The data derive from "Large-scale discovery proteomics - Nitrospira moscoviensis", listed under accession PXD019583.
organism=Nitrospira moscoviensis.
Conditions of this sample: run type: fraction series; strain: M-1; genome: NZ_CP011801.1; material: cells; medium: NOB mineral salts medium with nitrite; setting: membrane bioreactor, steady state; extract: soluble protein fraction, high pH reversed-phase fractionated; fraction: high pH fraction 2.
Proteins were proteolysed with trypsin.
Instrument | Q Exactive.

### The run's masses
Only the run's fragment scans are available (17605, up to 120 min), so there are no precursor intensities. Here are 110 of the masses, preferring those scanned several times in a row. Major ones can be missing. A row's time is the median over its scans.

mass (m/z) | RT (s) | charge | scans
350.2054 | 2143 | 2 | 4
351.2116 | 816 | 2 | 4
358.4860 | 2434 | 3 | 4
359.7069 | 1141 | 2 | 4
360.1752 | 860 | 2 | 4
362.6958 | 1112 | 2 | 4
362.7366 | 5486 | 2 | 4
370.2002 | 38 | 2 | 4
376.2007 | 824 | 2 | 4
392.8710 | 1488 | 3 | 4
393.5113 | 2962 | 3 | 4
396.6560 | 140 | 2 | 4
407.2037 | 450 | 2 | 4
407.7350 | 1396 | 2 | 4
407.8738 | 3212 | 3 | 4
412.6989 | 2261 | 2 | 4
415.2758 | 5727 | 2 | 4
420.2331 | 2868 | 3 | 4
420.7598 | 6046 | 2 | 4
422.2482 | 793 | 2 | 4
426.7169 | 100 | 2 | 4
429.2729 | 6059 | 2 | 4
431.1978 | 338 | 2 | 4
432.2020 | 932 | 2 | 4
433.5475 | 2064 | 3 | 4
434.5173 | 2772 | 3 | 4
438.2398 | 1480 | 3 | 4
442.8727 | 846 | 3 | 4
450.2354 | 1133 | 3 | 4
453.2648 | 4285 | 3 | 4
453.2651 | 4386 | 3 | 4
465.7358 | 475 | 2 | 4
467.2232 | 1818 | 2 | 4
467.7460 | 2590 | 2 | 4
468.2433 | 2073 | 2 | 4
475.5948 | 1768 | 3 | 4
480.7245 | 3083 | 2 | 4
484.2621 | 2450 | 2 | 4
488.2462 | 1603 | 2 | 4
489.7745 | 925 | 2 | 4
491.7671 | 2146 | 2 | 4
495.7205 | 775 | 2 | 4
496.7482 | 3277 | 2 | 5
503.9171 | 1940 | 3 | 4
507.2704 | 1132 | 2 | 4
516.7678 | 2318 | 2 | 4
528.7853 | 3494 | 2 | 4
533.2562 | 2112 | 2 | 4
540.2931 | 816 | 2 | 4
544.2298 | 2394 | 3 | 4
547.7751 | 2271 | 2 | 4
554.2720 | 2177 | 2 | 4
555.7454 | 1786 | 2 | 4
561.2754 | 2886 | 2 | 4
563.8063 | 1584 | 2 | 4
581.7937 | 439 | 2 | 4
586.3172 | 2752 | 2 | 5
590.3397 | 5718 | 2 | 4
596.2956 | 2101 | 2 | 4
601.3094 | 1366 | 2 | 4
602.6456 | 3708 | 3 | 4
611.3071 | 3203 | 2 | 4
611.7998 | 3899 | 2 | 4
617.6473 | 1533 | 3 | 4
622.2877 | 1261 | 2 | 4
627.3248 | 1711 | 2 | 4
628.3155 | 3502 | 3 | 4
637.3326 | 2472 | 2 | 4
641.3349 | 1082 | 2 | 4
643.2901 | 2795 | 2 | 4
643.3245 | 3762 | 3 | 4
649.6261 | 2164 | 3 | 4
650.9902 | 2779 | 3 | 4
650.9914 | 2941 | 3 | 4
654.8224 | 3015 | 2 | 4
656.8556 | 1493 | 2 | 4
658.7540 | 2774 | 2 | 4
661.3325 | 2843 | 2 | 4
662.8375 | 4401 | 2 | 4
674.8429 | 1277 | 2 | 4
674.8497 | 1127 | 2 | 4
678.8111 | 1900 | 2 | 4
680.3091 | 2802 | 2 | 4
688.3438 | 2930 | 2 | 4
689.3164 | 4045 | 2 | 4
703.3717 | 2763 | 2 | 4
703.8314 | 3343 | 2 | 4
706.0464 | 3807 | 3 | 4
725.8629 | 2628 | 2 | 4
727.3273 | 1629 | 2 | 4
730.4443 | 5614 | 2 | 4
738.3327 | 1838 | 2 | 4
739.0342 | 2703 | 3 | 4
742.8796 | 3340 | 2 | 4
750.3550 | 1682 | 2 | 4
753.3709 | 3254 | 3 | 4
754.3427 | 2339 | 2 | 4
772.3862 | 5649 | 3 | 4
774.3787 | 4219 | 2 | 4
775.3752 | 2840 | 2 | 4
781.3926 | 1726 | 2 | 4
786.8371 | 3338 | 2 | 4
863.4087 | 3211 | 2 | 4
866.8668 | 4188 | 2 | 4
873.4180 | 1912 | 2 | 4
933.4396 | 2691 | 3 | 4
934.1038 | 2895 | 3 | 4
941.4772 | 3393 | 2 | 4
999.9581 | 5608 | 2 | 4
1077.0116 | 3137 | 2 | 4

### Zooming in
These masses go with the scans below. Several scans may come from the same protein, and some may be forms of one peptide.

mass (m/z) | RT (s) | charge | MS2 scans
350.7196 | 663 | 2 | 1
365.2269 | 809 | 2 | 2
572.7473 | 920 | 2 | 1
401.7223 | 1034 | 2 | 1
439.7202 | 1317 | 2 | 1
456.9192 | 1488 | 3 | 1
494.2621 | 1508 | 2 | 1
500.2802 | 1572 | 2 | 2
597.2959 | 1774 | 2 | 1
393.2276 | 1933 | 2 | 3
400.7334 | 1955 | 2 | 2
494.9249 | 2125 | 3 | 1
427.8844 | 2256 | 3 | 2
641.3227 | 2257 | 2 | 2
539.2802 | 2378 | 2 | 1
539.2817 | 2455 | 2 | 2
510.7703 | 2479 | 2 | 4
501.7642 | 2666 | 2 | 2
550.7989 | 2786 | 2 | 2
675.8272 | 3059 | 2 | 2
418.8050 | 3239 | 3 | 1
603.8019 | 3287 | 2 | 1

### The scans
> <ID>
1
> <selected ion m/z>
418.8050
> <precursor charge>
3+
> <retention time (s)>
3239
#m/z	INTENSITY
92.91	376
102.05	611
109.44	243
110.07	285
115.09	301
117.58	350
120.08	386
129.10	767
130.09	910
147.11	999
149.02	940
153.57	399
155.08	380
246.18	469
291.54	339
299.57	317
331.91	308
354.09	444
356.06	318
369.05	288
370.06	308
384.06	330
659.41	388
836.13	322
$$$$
Rank 1: none found

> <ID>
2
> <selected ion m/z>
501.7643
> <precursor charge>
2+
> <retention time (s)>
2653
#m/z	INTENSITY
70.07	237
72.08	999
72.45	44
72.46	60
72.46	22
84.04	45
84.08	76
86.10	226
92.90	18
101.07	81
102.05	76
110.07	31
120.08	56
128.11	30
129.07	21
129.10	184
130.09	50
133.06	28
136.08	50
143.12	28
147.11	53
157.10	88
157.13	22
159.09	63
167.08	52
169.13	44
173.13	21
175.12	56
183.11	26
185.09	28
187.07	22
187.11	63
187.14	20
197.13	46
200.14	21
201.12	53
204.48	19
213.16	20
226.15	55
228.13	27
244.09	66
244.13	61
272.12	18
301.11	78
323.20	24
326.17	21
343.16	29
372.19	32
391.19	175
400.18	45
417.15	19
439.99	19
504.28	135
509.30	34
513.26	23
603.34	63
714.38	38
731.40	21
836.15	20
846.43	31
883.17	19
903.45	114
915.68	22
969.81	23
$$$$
Rank 1: VGDQVLFD(-h2o)K (90%)
Peaks accounted for: 147.11 y_1; 244.13 y_2; 391.19 y_3; 504.28 y_4; 603.34 y_5; 731.40 y_6; 846.43 y_7; 903.45 y_8; 157.10 b_2; 272.12 b_3; 400.18 b_4; 130.09 y_1-NH3; 714.38 y_6-NH3; 129.10 a_2; 372.19 a_4; 200.14 internal QV-CO; 213.16 internal VL; 228.13 internal QV; 244.09 internal DQ; 301.11 internal GDQ; 343.16 internal DQV; 72.08 imm V; 84.04 imm Q-NH3; 84.08 imm K-NH3; 86.10 imm L/I; 101.07 imm Q; 120.08 imm F

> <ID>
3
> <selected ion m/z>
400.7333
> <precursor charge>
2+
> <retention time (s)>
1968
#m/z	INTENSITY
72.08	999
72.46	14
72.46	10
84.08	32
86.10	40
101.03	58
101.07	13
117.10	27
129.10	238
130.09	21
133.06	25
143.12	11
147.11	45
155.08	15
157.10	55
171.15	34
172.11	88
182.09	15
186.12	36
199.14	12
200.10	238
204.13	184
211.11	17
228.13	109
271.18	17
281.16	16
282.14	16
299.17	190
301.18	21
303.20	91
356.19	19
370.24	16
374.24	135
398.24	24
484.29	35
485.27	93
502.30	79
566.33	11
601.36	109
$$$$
Rank 1: (carb)-GVVQAVGK (85%)
Peaks accounted for: 147.11 y_1; 204.13 y_2; 303.20 y_3; 374.24 y_4; 502.30 y_5; 601.36 y_6; 301.18 y_6 2+; 101.03 b_1; 200.10 b_2; 299.17 b_3; 129.10 y_1-H2O; 130.09 y_1-NH3; 186.12 y_2-H2O; 485.27 y_5-NH3; 182.09 b_2-H2O; 281.16 b_3-H2O; 172.11 a_2; 271.18 a_3; 157.10 internal VG; 171.15 internal VV-CO; 199.14 internal VV; 228.13 internal VQ; 356.19 internal QAVG; 398.24 internal VVQA; 72.08 imm V; 84.08 imm K-NH3; 101.07 imm Q

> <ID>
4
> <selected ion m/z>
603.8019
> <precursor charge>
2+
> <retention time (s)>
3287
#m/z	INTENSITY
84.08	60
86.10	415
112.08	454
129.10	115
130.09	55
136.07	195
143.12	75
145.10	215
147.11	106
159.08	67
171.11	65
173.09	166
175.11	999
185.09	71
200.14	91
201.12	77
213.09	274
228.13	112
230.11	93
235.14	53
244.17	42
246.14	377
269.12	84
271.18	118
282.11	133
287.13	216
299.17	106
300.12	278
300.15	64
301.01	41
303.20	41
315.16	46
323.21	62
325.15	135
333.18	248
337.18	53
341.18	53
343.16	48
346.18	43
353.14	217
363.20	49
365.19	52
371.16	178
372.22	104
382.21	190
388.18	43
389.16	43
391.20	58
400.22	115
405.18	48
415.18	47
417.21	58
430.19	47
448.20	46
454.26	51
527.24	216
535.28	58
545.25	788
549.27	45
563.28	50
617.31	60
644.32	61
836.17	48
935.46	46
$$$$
Rank 1: TAGGIYVPDSAK(fo) (50%); TAGGIYVPDS(fo)AK (40%)
These differ only in where the modification sits.
Fragments explained for the leading candidate: 175.11 y_1; 246.14 y_2; 333.18 y_3; 448.20 y_4; 545.25 y_5; 644.32 y_6; 173.09 b_2; 230.11 b_3; 287.13 b_4; 400.22 b_5; 563.28 b_6; 228.13 y_2-H2O; 315.16 y_3-H2O; 430.19 y_4-H2O; 527.24 y_5-H2O; 269.12 b_4-H2O; 382.21 b_5-H2O; 145.10 a_2; 372.22 a_5; 535.28 a_6; 143.12 internal GI-CO; 159.08 internal SA; 171.11 internal GI; 185.09 internal PD-CO; 213.09 internal PD; 282.11 internal PDS-H2O; 299.17 internal AGGI; 300.12 internal PDS; 371.16 internal PDSA; 391.20 internal GGIY; 86.10 imm L/I; 136.07 imm Y

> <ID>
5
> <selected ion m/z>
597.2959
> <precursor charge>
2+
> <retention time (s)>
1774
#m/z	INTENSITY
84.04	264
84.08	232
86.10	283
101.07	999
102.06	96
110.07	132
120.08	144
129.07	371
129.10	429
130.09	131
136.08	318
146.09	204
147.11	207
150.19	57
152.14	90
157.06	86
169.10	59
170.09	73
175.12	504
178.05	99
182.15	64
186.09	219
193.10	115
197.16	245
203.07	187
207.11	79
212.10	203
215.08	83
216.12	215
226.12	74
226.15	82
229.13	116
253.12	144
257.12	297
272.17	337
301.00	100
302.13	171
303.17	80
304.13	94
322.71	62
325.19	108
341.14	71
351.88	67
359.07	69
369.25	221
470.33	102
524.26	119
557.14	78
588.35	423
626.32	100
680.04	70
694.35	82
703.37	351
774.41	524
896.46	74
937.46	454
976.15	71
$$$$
Rank 1: AGQYADSNLVR (99%)
Peaks accounted for: 175.12 y_1; 588.35 y_5; 703.37 y_6; 774.41 y_7; 937.46 y_8; 129.07 b_2; 257.12 b_3; 101.07 a_2; 229.13 a_3; 186.09 internal GQ; 203.07 internal DS; 84.04 imm Q-NH3; 86.10 imm L/I; 136.08 imm Y

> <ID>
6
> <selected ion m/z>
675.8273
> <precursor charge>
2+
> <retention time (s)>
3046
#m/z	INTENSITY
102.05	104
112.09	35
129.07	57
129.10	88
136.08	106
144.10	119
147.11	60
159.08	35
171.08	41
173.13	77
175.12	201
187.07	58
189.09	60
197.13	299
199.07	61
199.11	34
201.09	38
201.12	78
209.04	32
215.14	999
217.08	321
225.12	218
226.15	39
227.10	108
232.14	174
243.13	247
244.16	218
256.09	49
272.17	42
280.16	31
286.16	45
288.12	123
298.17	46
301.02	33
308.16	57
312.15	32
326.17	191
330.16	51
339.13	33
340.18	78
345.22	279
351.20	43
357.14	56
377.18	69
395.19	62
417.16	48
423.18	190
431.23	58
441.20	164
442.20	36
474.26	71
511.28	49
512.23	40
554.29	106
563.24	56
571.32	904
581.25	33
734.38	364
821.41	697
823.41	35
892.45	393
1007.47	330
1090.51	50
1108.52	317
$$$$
Rank 1: ELTDASYPEIGR (99%)
Peaks accounted for: 175.12 y_1; 232.14 y_2; 345.22 y_3; 474.26 y_4; 571.32 y_5; 734.38 y_6; 821.41 y_7; 892.45 y_8; 1007.47 y_9; 1108.52 y_10; 243.13 b_2; 554.29 y_5-NH3; 1090.51 y_10-H2O; 225.12 b_2-H2O; 326.17 b_3-H2O; 441.20 b_4-H2O; 512.23 b_5-H2O; 102.05 a_1; 215.14 a_2; 159.08 internal AS; 187.07 internal DA; 189.09 internal TD-CO; 199.07 internal TD-H2O; 199.11 internal PE-CO; 217.08 internal TD; 227.10 internal PE; 288.12 internal TDA; 312.15 internal LTD-H2O; 330.16 internal LTD; 340.18 internal PEI; 112.09 imm R-NH3; 136.08 imm Y

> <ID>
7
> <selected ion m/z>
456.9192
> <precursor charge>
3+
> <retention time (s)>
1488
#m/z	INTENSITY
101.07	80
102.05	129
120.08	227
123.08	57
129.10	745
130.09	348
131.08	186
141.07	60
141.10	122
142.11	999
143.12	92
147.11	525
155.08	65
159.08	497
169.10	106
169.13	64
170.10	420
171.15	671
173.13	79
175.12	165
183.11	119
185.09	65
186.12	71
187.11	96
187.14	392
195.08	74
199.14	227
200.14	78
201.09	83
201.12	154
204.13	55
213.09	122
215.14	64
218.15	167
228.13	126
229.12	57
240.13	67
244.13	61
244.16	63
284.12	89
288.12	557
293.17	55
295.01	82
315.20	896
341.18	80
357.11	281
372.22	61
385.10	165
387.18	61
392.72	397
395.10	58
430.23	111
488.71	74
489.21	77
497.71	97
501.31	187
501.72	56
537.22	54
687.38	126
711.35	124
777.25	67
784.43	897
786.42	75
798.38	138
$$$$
Rank 1: VVSAEVPGEPTKR (90%)
Peaks accounted for: 175.12 y_1; 501.31 y_4; 687.38 y_6; 784.43 y_7; 392.72 y_7 2+; 199.14 b_2; 171.15 a_2; 284.12 internal PGE; 288.12 internal SAE; 387.18 internal VSAE; 102.05 imm E

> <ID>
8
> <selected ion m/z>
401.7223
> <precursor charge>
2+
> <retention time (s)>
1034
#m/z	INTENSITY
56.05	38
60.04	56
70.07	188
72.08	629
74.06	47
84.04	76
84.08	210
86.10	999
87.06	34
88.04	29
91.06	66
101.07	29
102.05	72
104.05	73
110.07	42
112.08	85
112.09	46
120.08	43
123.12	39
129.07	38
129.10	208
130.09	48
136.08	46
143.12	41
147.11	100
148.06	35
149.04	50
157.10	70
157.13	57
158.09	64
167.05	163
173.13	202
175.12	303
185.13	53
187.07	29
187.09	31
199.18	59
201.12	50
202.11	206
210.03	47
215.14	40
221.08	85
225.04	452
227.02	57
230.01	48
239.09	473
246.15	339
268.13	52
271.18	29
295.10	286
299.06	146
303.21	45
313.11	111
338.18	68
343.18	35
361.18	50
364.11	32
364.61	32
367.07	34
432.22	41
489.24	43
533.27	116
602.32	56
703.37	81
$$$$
Rank 1: VGLTADAR (99%)
Peaks accounted for: 175.12 y_1; 246.15 y_2; 361.18 y_3; 432.22 y_4; 533.27 y_5; 703.37 y_7; 157.10 b_2; 158.09 y_1-NH3; 343.18 y_7-H2O 2+; 129.10 a_2; 72.08 imm V; 74.06 imm T; 86.10 imm L/I; 88.04 imm D; 112.09 imm R-NH3

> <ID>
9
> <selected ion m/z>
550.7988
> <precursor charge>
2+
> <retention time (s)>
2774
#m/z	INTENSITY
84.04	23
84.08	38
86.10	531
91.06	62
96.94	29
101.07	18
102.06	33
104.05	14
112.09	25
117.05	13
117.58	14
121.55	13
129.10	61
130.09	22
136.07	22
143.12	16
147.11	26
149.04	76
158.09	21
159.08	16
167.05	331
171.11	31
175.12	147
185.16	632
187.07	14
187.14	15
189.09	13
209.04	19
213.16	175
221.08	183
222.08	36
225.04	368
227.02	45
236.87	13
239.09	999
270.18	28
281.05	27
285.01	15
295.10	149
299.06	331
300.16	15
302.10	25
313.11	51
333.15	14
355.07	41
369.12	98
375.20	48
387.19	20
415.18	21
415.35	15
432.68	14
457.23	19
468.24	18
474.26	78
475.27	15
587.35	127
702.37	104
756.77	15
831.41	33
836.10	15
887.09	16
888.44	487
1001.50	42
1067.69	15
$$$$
Rank 1: VLGEDIVAER (99%)
Peaks accounted for: 175.12 y_1; 375.20 y_3; 474.26 y_4; 587.35 y_5; 702.37 y_6; 831.41 y_7; 888.44 y_8; 213.16 b_2; 270.18 b_3; 158.09 y_1-NH3; 185.16 a_2; 143.12 internal LG-CO; 159.08 internal GE-CO; 171.11 internal LG; 187.07 internal GE; 300.16 internal LGE; 302.10 internal GED; 84.04 imm E-H2O; 86.10 imm L/I; 102.06 imm E; 112.09 imm R-NH3

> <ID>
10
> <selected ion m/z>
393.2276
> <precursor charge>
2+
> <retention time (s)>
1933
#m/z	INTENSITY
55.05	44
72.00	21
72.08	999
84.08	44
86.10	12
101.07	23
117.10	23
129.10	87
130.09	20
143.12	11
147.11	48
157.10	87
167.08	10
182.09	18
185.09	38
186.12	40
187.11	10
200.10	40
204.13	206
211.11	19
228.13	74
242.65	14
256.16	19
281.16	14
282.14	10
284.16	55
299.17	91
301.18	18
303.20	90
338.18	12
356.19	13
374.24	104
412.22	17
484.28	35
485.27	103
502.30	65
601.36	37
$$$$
Relative to scan 3, the neutral mass is about 15.01 Da lighter. Shared peaks include that scan's y_1, y_2, y_3, y_4, y_5, y_6 and y_6 2+. Moved by the same mass: that scan's b_2 to 185.09, b_3 to 284.16.
Rank 1: (fo)-GVVQAVGK (90%)
Peaks accounted for: 147.11 y_1; 204.13 y_2; 303.20 y_3; 374.24 y_4; 502.30 y_5; 601.36 y_6; 301.18 y_6 2+; 185.09 b_2; 284.16 b_3; 412.22 b_4; 129.10 y_1-H2O; 130.09 y_1-NH3; 186.12 y_2-H2O; 187.11 y_2-NH3; 485.27 y_5-NH3; 167.08 b_2-H2O; 157.10 a_2; 256.16 a_3; 200.10 internal QA; 228.13 internal VQ; 299.17 internal VQA; 356.19 internal QAVG; 72.08 imm V; 84.08 imm K-NH3; 101.07 imm Q

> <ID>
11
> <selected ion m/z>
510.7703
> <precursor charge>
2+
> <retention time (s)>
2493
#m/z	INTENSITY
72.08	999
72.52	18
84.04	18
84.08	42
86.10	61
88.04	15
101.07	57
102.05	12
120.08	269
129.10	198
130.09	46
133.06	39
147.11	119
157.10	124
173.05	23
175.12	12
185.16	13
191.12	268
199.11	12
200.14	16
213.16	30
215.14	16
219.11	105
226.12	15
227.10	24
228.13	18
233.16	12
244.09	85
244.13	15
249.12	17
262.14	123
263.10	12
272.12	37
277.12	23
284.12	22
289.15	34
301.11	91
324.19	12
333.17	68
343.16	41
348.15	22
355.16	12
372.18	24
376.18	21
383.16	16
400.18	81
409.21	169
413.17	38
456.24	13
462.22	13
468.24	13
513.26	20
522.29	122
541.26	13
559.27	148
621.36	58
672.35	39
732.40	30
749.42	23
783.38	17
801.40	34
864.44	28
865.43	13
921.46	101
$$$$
Relative to scan 2, this peptide measures about 18.01 Da heavier. Recurring here: that scan's b_2, b_3, b_4 and y_1. Shifted by that mass: that scan's y_2 to 262.14, y_3 to 409.21, y_4 to 522.29, y_5 to 621.36, y_6 to 749.42.
Rank 1: VGDQVLFDK (99%)
Peaks accounted for: 147.11 y_1; 262.14 y_2; 409.21 y_3; 522.29 y_4; 621.36 y_5; 749.42 y_6; 864.44 y_7; 921.46 y_8; 157.10 b_2; 272.12 b_3; 400.18 b_4; 130.09 y_1-NH3; 732.40 y_6-NH3; 383.16 b_4-NH3; 129.10 a_2; 244.13 a_3; 372.18 a_4; 173.05 internal GD; 185.16 internal VL-CO; 200.14 internal QV-CO; 213.16 internal VL; 228.13 internal QV; 244.09 internal DQ; 263.10 internal FD; 301.11 internal GDQ; 343.16 internal DQV; 376.18 internal LFD; 456.24 internal DQVL; 72.08 imm V; 84.04 imm Q-NH3; 84.08 imm K-NH3; 86.10 imm L/I; 88.04 imm D; 101.07 imm Q; 120.08 imm F

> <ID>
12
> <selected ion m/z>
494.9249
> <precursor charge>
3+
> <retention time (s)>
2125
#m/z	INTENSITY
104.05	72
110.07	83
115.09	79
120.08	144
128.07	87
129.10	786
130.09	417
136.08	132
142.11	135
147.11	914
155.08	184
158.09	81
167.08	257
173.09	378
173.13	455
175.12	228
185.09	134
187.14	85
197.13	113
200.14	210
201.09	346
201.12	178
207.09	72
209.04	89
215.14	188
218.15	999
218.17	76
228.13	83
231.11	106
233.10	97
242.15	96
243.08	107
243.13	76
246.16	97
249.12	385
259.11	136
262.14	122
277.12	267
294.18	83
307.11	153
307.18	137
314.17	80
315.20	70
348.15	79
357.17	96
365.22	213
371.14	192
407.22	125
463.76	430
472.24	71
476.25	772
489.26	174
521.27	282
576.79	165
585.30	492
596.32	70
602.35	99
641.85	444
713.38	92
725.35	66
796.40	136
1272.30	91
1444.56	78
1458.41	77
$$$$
Rank 1: AEIQDIAEGRQPR (99%)
Peaks accounted for: 175.12 y_1; 307.18 y_5 2+; 407.22 y_7 2+; 463.76 y_8 2+; 521.27 y_9 2+; 585.30 y_10 2+; 641.85 y_11 2+; 201.09 b_2; 314.17 b_3; 158.09 y_1-NH3; 796.40 y_7-NH3; 576.79 y_10-NH3 2+; 173.09 a_2; 357.17 internal IQD

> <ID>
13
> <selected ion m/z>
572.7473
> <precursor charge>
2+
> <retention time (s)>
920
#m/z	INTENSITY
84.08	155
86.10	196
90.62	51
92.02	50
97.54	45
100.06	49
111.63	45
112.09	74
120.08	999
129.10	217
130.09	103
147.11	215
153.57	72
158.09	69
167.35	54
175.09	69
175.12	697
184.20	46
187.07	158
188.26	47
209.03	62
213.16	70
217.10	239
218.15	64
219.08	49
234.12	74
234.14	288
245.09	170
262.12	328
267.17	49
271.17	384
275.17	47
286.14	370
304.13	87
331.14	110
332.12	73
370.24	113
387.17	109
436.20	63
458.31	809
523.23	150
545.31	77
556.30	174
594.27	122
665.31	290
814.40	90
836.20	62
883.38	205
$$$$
Rank 1: FNSMAASSDSK (99%)
Peaks accounted for: 147.11 y_1; 234.14 y_2; 436.20 y_4; 523.23 y_5; 594.27 y_6; 665.31 y_7; 883.38 y_9; 262.12 b_2; 129.10 y_1-H2O; 130.09 y_1-NH3; 245.09 b_2-NH3; 331.14 b_3-H2O; 332.12 b_3-NH3; 234.12 a_2; 84.08 imm K-NH3; 120.08 imm F

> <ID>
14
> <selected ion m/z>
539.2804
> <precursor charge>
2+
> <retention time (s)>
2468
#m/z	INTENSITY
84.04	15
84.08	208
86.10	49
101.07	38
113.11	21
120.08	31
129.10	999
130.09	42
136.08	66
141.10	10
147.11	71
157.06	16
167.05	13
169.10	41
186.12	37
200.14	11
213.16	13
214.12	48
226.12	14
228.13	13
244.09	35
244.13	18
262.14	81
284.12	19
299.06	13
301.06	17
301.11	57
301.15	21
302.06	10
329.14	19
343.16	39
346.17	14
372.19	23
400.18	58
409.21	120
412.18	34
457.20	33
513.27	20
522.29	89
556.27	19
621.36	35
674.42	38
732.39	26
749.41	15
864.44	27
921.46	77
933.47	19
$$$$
Against scan 11, this peptide measures about 57.02 Da heavier. The peaks in common include that scan's y_1, y_2, y_3, y_4, y_5, y_6, y_7 and y_8. Moved by the same mass: scan 11's b_2 to 214.12, b_3 to 329.14, b_4 to 457.20.
Rank 1: (cam)-VGDQVLFDK (90%)
Peaks accounted for: 147.11 y_1; 262.14 y_2; 409.21 y_3; 522.29 y_4; 621.36 y_5; 749.41 y_6; 864.44 y_7; 921.46 y_8; 214.12 b_2; 329.14 b_3; 457.20 b_4; 556.27 b_5; 130.09 y_1-NH3; 244.13 y_2-H2O; 732.39 y_6-NH3; 129.10 a_1; 186.12 a_2; 301.15 a_3; 200.14 internal QV-CO; 213.16 internal VL; 228.13 internal QV; 244.09 internal DQ; 301.11 internal GDQ; 343.16 internal DQV; 400.18 internal GDQV; 84.04 imm Q-NH3; 84.08 imm K-NH3; 86.10 imm L/I; 101.07 imm Q; 120.08 imm F

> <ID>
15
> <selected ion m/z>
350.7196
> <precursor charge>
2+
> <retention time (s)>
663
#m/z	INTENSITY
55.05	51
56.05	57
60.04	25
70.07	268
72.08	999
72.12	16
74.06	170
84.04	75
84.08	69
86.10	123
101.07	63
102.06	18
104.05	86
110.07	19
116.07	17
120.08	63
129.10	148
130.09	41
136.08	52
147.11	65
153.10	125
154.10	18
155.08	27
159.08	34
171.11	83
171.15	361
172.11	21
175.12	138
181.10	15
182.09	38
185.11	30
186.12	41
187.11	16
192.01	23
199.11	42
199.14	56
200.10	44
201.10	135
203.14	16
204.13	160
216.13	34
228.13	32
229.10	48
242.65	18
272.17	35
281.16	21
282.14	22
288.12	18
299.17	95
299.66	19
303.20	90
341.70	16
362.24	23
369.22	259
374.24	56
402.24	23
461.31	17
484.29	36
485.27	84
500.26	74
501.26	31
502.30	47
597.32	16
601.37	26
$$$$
Against scan 10, the neutral mass is about 85.02 Da lighter. The peaks in common include that scan's y_1, y_2, y_3, y_4, y_5 and y_6. Moved by the same mass: scan 10's b_3 to 199.14 (b_2 here).
Rank 1: VVQAVGK (99%)
Peaks accounted for: 147.11 y_1; 204.13 y_2; 303.20 y_3; 374.24 y_4; 502.30 y_5; 601.37 y_6; 199.14 b_2; 129.10 y_1-H2O; 130.09 y_1-NH3; 186.12 y_2-H2O; 187.11 y_2-NH3; 485.27 y_5-NH3; 171.15 a_2; 171.11 internal AV; 172.11 internal QA-CO; 200.10 internal QA; 228.13 internal VQ; 299.17 internal VQA; 72.08 imm V; 84.04 imm Q-NH3; 84.08 imm K-NH3; 101.07 imm Q

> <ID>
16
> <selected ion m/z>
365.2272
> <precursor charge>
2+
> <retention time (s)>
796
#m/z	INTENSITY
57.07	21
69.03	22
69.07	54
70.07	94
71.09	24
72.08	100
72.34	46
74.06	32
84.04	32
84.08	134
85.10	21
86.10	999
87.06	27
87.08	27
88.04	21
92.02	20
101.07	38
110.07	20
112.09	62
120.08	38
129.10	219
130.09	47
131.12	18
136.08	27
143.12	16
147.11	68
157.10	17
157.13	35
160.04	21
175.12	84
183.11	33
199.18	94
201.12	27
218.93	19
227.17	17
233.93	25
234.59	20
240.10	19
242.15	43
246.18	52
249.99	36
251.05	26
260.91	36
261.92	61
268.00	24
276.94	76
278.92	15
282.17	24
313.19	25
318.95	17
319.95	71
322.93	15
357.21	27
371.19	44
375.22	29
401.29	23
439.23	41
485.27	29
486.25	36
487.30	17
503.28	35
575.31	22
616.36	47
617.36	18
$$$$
Rank 1: LGAEIVK (55%); ALGEIVK (35%)
Different peptides fit this precursor.
Fragments explained for the leading candidate: 147.11 y_1; 246.18 y_2; 616.36 y_6; 242.15 b_3; 371.19 b_4; 129.10 y_1-H2O; 130.09 y_1-NH3; 143.12 a_2; 72.08 imm V; 84.04 imm E-H2O; 84.08 imm K-NH3; 86.10 imm L/I

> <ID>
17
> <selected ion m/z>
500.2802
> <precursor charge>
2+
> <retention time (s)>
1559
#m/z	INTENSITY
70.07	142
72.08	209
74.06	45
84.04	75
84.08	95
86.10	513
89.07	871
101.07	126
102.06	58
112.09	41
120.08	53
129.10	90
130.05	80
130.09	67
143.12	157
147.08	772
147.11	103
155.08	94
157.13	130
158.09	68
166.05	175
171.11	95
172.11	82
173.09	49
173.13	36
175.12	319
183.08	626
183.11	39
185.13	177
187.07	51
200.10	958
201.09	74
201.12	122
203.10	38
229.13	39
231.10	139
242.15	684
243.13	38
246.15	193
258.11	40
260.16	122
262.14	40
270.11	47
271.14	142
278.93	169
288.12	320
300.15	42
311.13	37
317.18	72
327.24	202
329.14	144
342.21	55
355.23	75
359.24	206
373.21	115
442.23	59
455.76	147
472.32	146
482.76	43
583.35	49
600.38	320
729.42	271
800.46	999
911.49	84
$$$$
Rank 1: AQAEQILAR (99%)
Peaks accounted for: 175.12 y_1; 246.15 y_2; 359.24 y_3; 472.32 y_4; 600.38 y_5; 729.42 y_6; 800.46 y_7; 200.10 b_2; 271.14 b_3; 158.09 y_1-NH3; 229.13 y_2-NH3; 342.21 y_3-NH3; 583.35 y_5-NH3; 911.49 y_8-NH3; 455.76 y_8-H2O 2+; 183.08 b_2-NH3; 172.11 a_2; 157.13 internal LA-CO; 173.09 internal AE-CO; 185.13 internal LA; 201.09 internal AE; 242.15 internal QI; 258.11 internal EQ; 311.13 internal QAE-H2O; 329.14 internal QAE; 355.23 internal QIL; 442.23 internal AEQI; 84.04 imm E-H2O; 86.10 imm L/I; 101.07 imm Q; 102.06 imm E; 112.09 imm R-NH3

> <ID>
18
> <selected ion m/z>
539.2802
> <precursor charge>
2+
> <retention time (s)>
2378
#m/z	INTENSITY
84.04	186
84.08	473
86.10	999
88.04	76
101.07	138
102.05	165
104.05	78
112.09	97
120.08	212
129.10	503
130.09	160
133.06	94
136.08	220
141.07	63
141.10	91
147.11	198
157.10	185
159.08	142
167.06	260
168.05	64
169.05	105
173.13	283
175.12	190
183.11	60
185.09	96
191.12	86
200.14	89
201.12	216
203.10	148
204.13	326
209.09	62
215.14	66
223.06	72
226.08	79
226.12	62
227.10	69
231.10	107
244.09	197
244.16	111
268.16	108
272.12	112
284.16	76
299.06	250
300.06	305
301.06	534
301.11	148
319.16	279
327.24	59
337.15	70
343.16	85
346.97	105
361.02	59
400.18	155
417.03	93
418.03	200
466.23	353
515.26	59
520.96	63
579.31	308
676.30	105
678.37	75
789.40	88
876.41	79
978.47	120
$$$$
Relative to scan 11, this peptide measures about 57.02 Da heavier. Shared peaks include that scan's b_2, b_3, b_4 and y_1. Moved by the same mass: scan 11's y_2 to 319.16, y_3 to 466.23, y_4 to 579.31.
Rank 1: VGDQVLFD(cam)K (75%)
Peaks accounted for: 147.11 y_1; 319.16 y_2; 466.23 y_3; 579.31 y_4; 157.10 b_2; 272.12 b_3; 400.18 b_4; 130.09 y_1-NH3; 129.10 a_2; 301.11 internal GDQ; 343.16 internal DQV; 84.04 imm Q-NH3; 84.08 imm K-NH3; 86.10 imm L/I; 88.04 imm D; 101.07 imm Q; 120.08 imm F

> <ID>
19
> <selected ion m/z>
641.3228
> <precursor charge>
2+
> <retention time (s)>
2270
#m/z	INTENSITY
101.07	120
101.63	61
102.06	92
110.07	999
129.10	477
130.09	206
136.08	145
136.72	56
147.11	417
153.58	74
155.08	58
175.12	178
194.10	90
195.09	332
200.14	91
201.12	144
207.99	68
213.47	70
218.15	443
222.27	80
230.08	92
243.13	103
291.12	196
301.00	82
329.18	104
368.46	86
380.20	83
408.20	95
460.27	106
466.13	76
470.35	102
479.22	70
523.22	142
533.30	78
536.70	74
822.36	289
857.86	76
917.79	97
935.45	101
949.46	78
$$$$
Rank 1: HGNVDLADLEAK (99%)
Peaks accounted for: 147.11 y_1; 218.15 y_2; 460.27 y_4; 195.09 b_2; 408.20 b_4; 523.22 b_5; 822.36 b_8; 935.45 b_9; 129.10 y_1-H2O; 130.09 y_1-NH3; 200.14 y_2-H2O; 201.12 y_2-NH3; 329.18 y_3-H2O; 291.12 b_3-H2O; 380.20 a_4; 243.13 internal LE; 102.06 imm E; 110.07 imm H

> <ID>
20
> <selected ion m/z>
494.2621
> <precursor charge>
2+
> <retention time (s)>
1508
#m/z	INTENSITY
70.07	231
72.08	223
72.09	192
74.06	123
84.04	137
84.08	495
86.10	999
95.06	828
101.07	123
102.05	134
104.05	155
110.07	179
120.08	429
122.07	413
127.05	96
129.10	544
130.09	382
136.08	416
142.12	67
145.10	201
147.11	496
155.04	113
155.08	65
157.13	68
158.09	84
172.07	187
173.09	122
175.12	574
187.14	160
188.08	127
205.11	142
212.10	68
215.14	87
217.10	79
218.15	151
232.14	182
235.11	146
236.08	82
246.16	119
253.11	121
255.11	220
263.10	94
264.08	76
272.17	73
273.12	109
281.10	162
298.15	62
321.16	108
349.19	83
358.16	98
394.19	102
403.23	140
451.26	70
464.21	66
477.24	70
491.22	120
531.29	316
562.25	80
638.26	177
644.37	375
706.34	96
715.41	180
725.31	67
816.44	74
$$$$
Rank 1: GNTALQLDR (99%)
Peaks accounted for: 175.12 y_1; 403.23 y_3; 531.29 y_4; 644.37 y_5; 715.41 y_6; 172.07 b_2; 273.12 b_3; 158.09 y_1-NH3; 155.04 b_2-NH3; 255.11 b_3-H2O; 74.06 imm T; 84.04 imm Q-NH3; 86.10 imm L/I; 101.07 imm Q

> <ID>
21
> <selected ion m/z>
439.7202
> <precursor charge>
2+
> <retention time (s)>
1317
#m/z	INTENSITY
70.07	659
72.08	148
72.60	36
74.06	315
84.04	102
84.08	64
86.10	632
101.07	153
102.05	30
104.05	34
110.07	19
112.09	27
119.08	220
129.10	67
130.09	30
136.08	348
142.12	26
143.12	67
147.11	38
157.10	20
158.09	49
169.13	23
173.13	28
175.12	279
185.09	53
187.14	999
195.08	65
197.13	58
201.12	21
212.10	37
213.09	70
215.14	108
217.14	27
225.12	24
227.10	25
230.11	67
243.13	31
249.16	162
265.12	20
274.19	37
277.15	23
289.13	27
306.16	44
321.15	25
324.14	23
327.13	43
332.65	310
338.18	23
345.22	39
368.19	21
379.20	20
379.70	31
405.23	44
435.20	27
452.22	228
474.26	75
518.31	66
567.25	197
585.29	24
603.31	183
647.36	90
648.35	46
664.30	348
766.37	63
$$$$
Rank 1: TLPDNYR (99%)
Peaks accounted for: 175.12 y_1; 338.18 y_2; 452.22 y_3; 567.25 y_4; 664.30 y_5; 332.65 y_5 2+; 215.14 b_2; 158.09 y_1-NH3; 321.15 y_2-NH3; 435.20 y_3-NH3; 324.14 y_5-NH3 2+; 197.13 b_2-H2O; 74.06 a_1; 187.14 a_2; 185.09 internal PD-CO; 213.09 internal PD; 327.13 internal PDN; 70.07 imm P; 86.10 imm L/I; 112.09 imm R-NH3; 136.08 imm Y

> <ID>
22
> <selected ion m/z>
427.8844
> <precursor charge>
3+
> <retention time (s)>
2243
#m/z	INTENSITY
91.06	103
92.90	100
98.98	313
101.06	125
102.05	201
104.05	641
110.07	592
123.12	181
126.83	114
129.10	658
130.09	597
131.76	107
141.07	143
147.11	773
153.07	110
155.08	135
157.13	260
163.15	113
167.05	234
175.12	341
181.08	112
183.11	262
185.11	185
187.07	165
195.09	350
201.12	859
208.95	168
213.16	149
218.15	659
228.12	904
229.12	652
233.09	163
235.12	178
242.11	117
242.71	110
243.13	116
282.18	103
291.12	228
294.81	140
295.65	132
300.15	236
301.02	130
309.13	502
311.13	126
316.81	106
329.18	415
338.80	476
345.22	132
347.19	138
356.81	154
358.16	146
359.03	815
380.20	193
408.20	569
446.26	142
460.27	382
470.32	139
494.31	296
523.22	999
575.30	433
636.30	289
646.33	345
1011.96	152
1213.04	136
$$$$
Same neutral mass as scan 19, at another charge and at about the same time. Shared peaks include that scan's b_2, b_4, b_5, y_1, y_2 and y_4.
Rank 1: HGNVDLADLEAK (99%)
Peaks accounted for: 147.11 y_1; 218.15 y_2; 347.19 y_3; 460.27 y_4; 575.30 y_5; 646.33 y_6; 195.09 b_2; 309.13 b_3; 408.20 b_4; 523.22 b_5; 636.30 b_6; 129.10 y_1-H2O; 130.09 y_1-NH3; 201.12 y_2-NH3; 329.18 y_3-H2O; 291.12 b_3-H2O; 380.20 a_4; 187.07 internal AD; 229.12 internal DL; 243.13 internal LE; 300.15 internal DLA; 358.16 internal DLE; 102.05 imm E; 110.07 imm H

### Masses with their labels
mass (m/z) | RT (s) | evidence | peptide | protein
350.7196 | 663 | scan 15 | VVQAVGK | groS
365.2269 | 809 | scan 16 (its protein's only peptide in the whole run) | LGAEIVK (uncertain) | Hemerythrin-like domain-containing protein (A0A0K2GCT4), if the peptide is right (rests on one peptide)
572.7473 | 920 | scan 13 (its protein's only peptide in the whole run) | FNSMAASSDSK | pssA (rests on one peptide)
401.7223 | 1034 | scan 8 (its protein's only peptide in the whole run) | VGLTADAR | sthA (rests on one peptide)
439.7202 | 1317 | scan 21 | TLPDNYR | nuoI
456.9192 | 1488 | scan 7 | VVSAEVPGEPTKR | nuoI
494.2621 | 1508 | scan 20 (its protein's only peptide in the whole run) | GNTALQLDR | HTH luxR-type domain-containing protein (A0A0K2G8Z9) (rests on one peptide)
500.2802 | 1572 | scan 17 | AQAEQILAR | gcvP
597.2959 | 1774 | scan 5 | AGQYADSNLVR | Radical SAM superfamily protein (A0A0K2G7N6)
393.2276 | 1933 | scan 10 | (fo)-GVVQAVGK | groS
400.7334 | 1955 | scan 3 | (carb)-GVVQAVGK | groS
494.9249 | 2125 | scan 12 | AEIQDIAEGRQPR | gcvP
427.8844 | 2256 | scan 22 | HGNVDLADLEAK | gcvP
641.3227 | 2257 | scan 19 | HGNVDLADLEAK | gcvP
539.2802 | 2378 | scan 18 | VGDQVLFD(cam)K (uncertain) | groS, if the peptide is right
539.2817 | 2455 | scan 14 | (cam)-VGDQVLFDK | groS
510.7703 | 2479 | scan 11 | VGDQVLFDK | groS
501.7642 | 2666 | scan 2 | VGDQVLFD(-h2o)K | groS
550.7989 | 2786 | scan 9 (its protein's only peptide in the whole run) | VLGEDIVAER | moeA (rests on one peptide)
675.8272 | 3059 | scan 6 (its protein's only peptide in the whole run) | ELTDASYPEIGR | dnaA (rests on one peptide)
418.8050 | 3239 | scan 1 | unknown | -
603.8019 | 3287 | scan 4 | TAGGIYVPDSAK(fo) (site uncertain) | groS

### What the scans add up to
- Scans 2, 3, 4, 10, 11, 14 and 15: 4 peptides of Co-chaperonin GroES (groS, A0A0K2GAU8). These scans cover residues 33-44, 50-57 and 64-72 of its 99 residues. Scan 18 may belong here too.
- Scans 7 and 21: 2 peptides of NADH-quinone oxidoreductase subunit I (nuoI, A0A0K2G8Q5). These scans cover residues 45-51 and 83-95 of its 182 residues.
- Scans 12, 17, 19 and 22: 3 peptides of Glycine dehydrogenase (decarboxylating) (gcvP, A0A0K2G6R6). These scans cover residues 400-408, 629-640 and 881-893 of its 962 residues.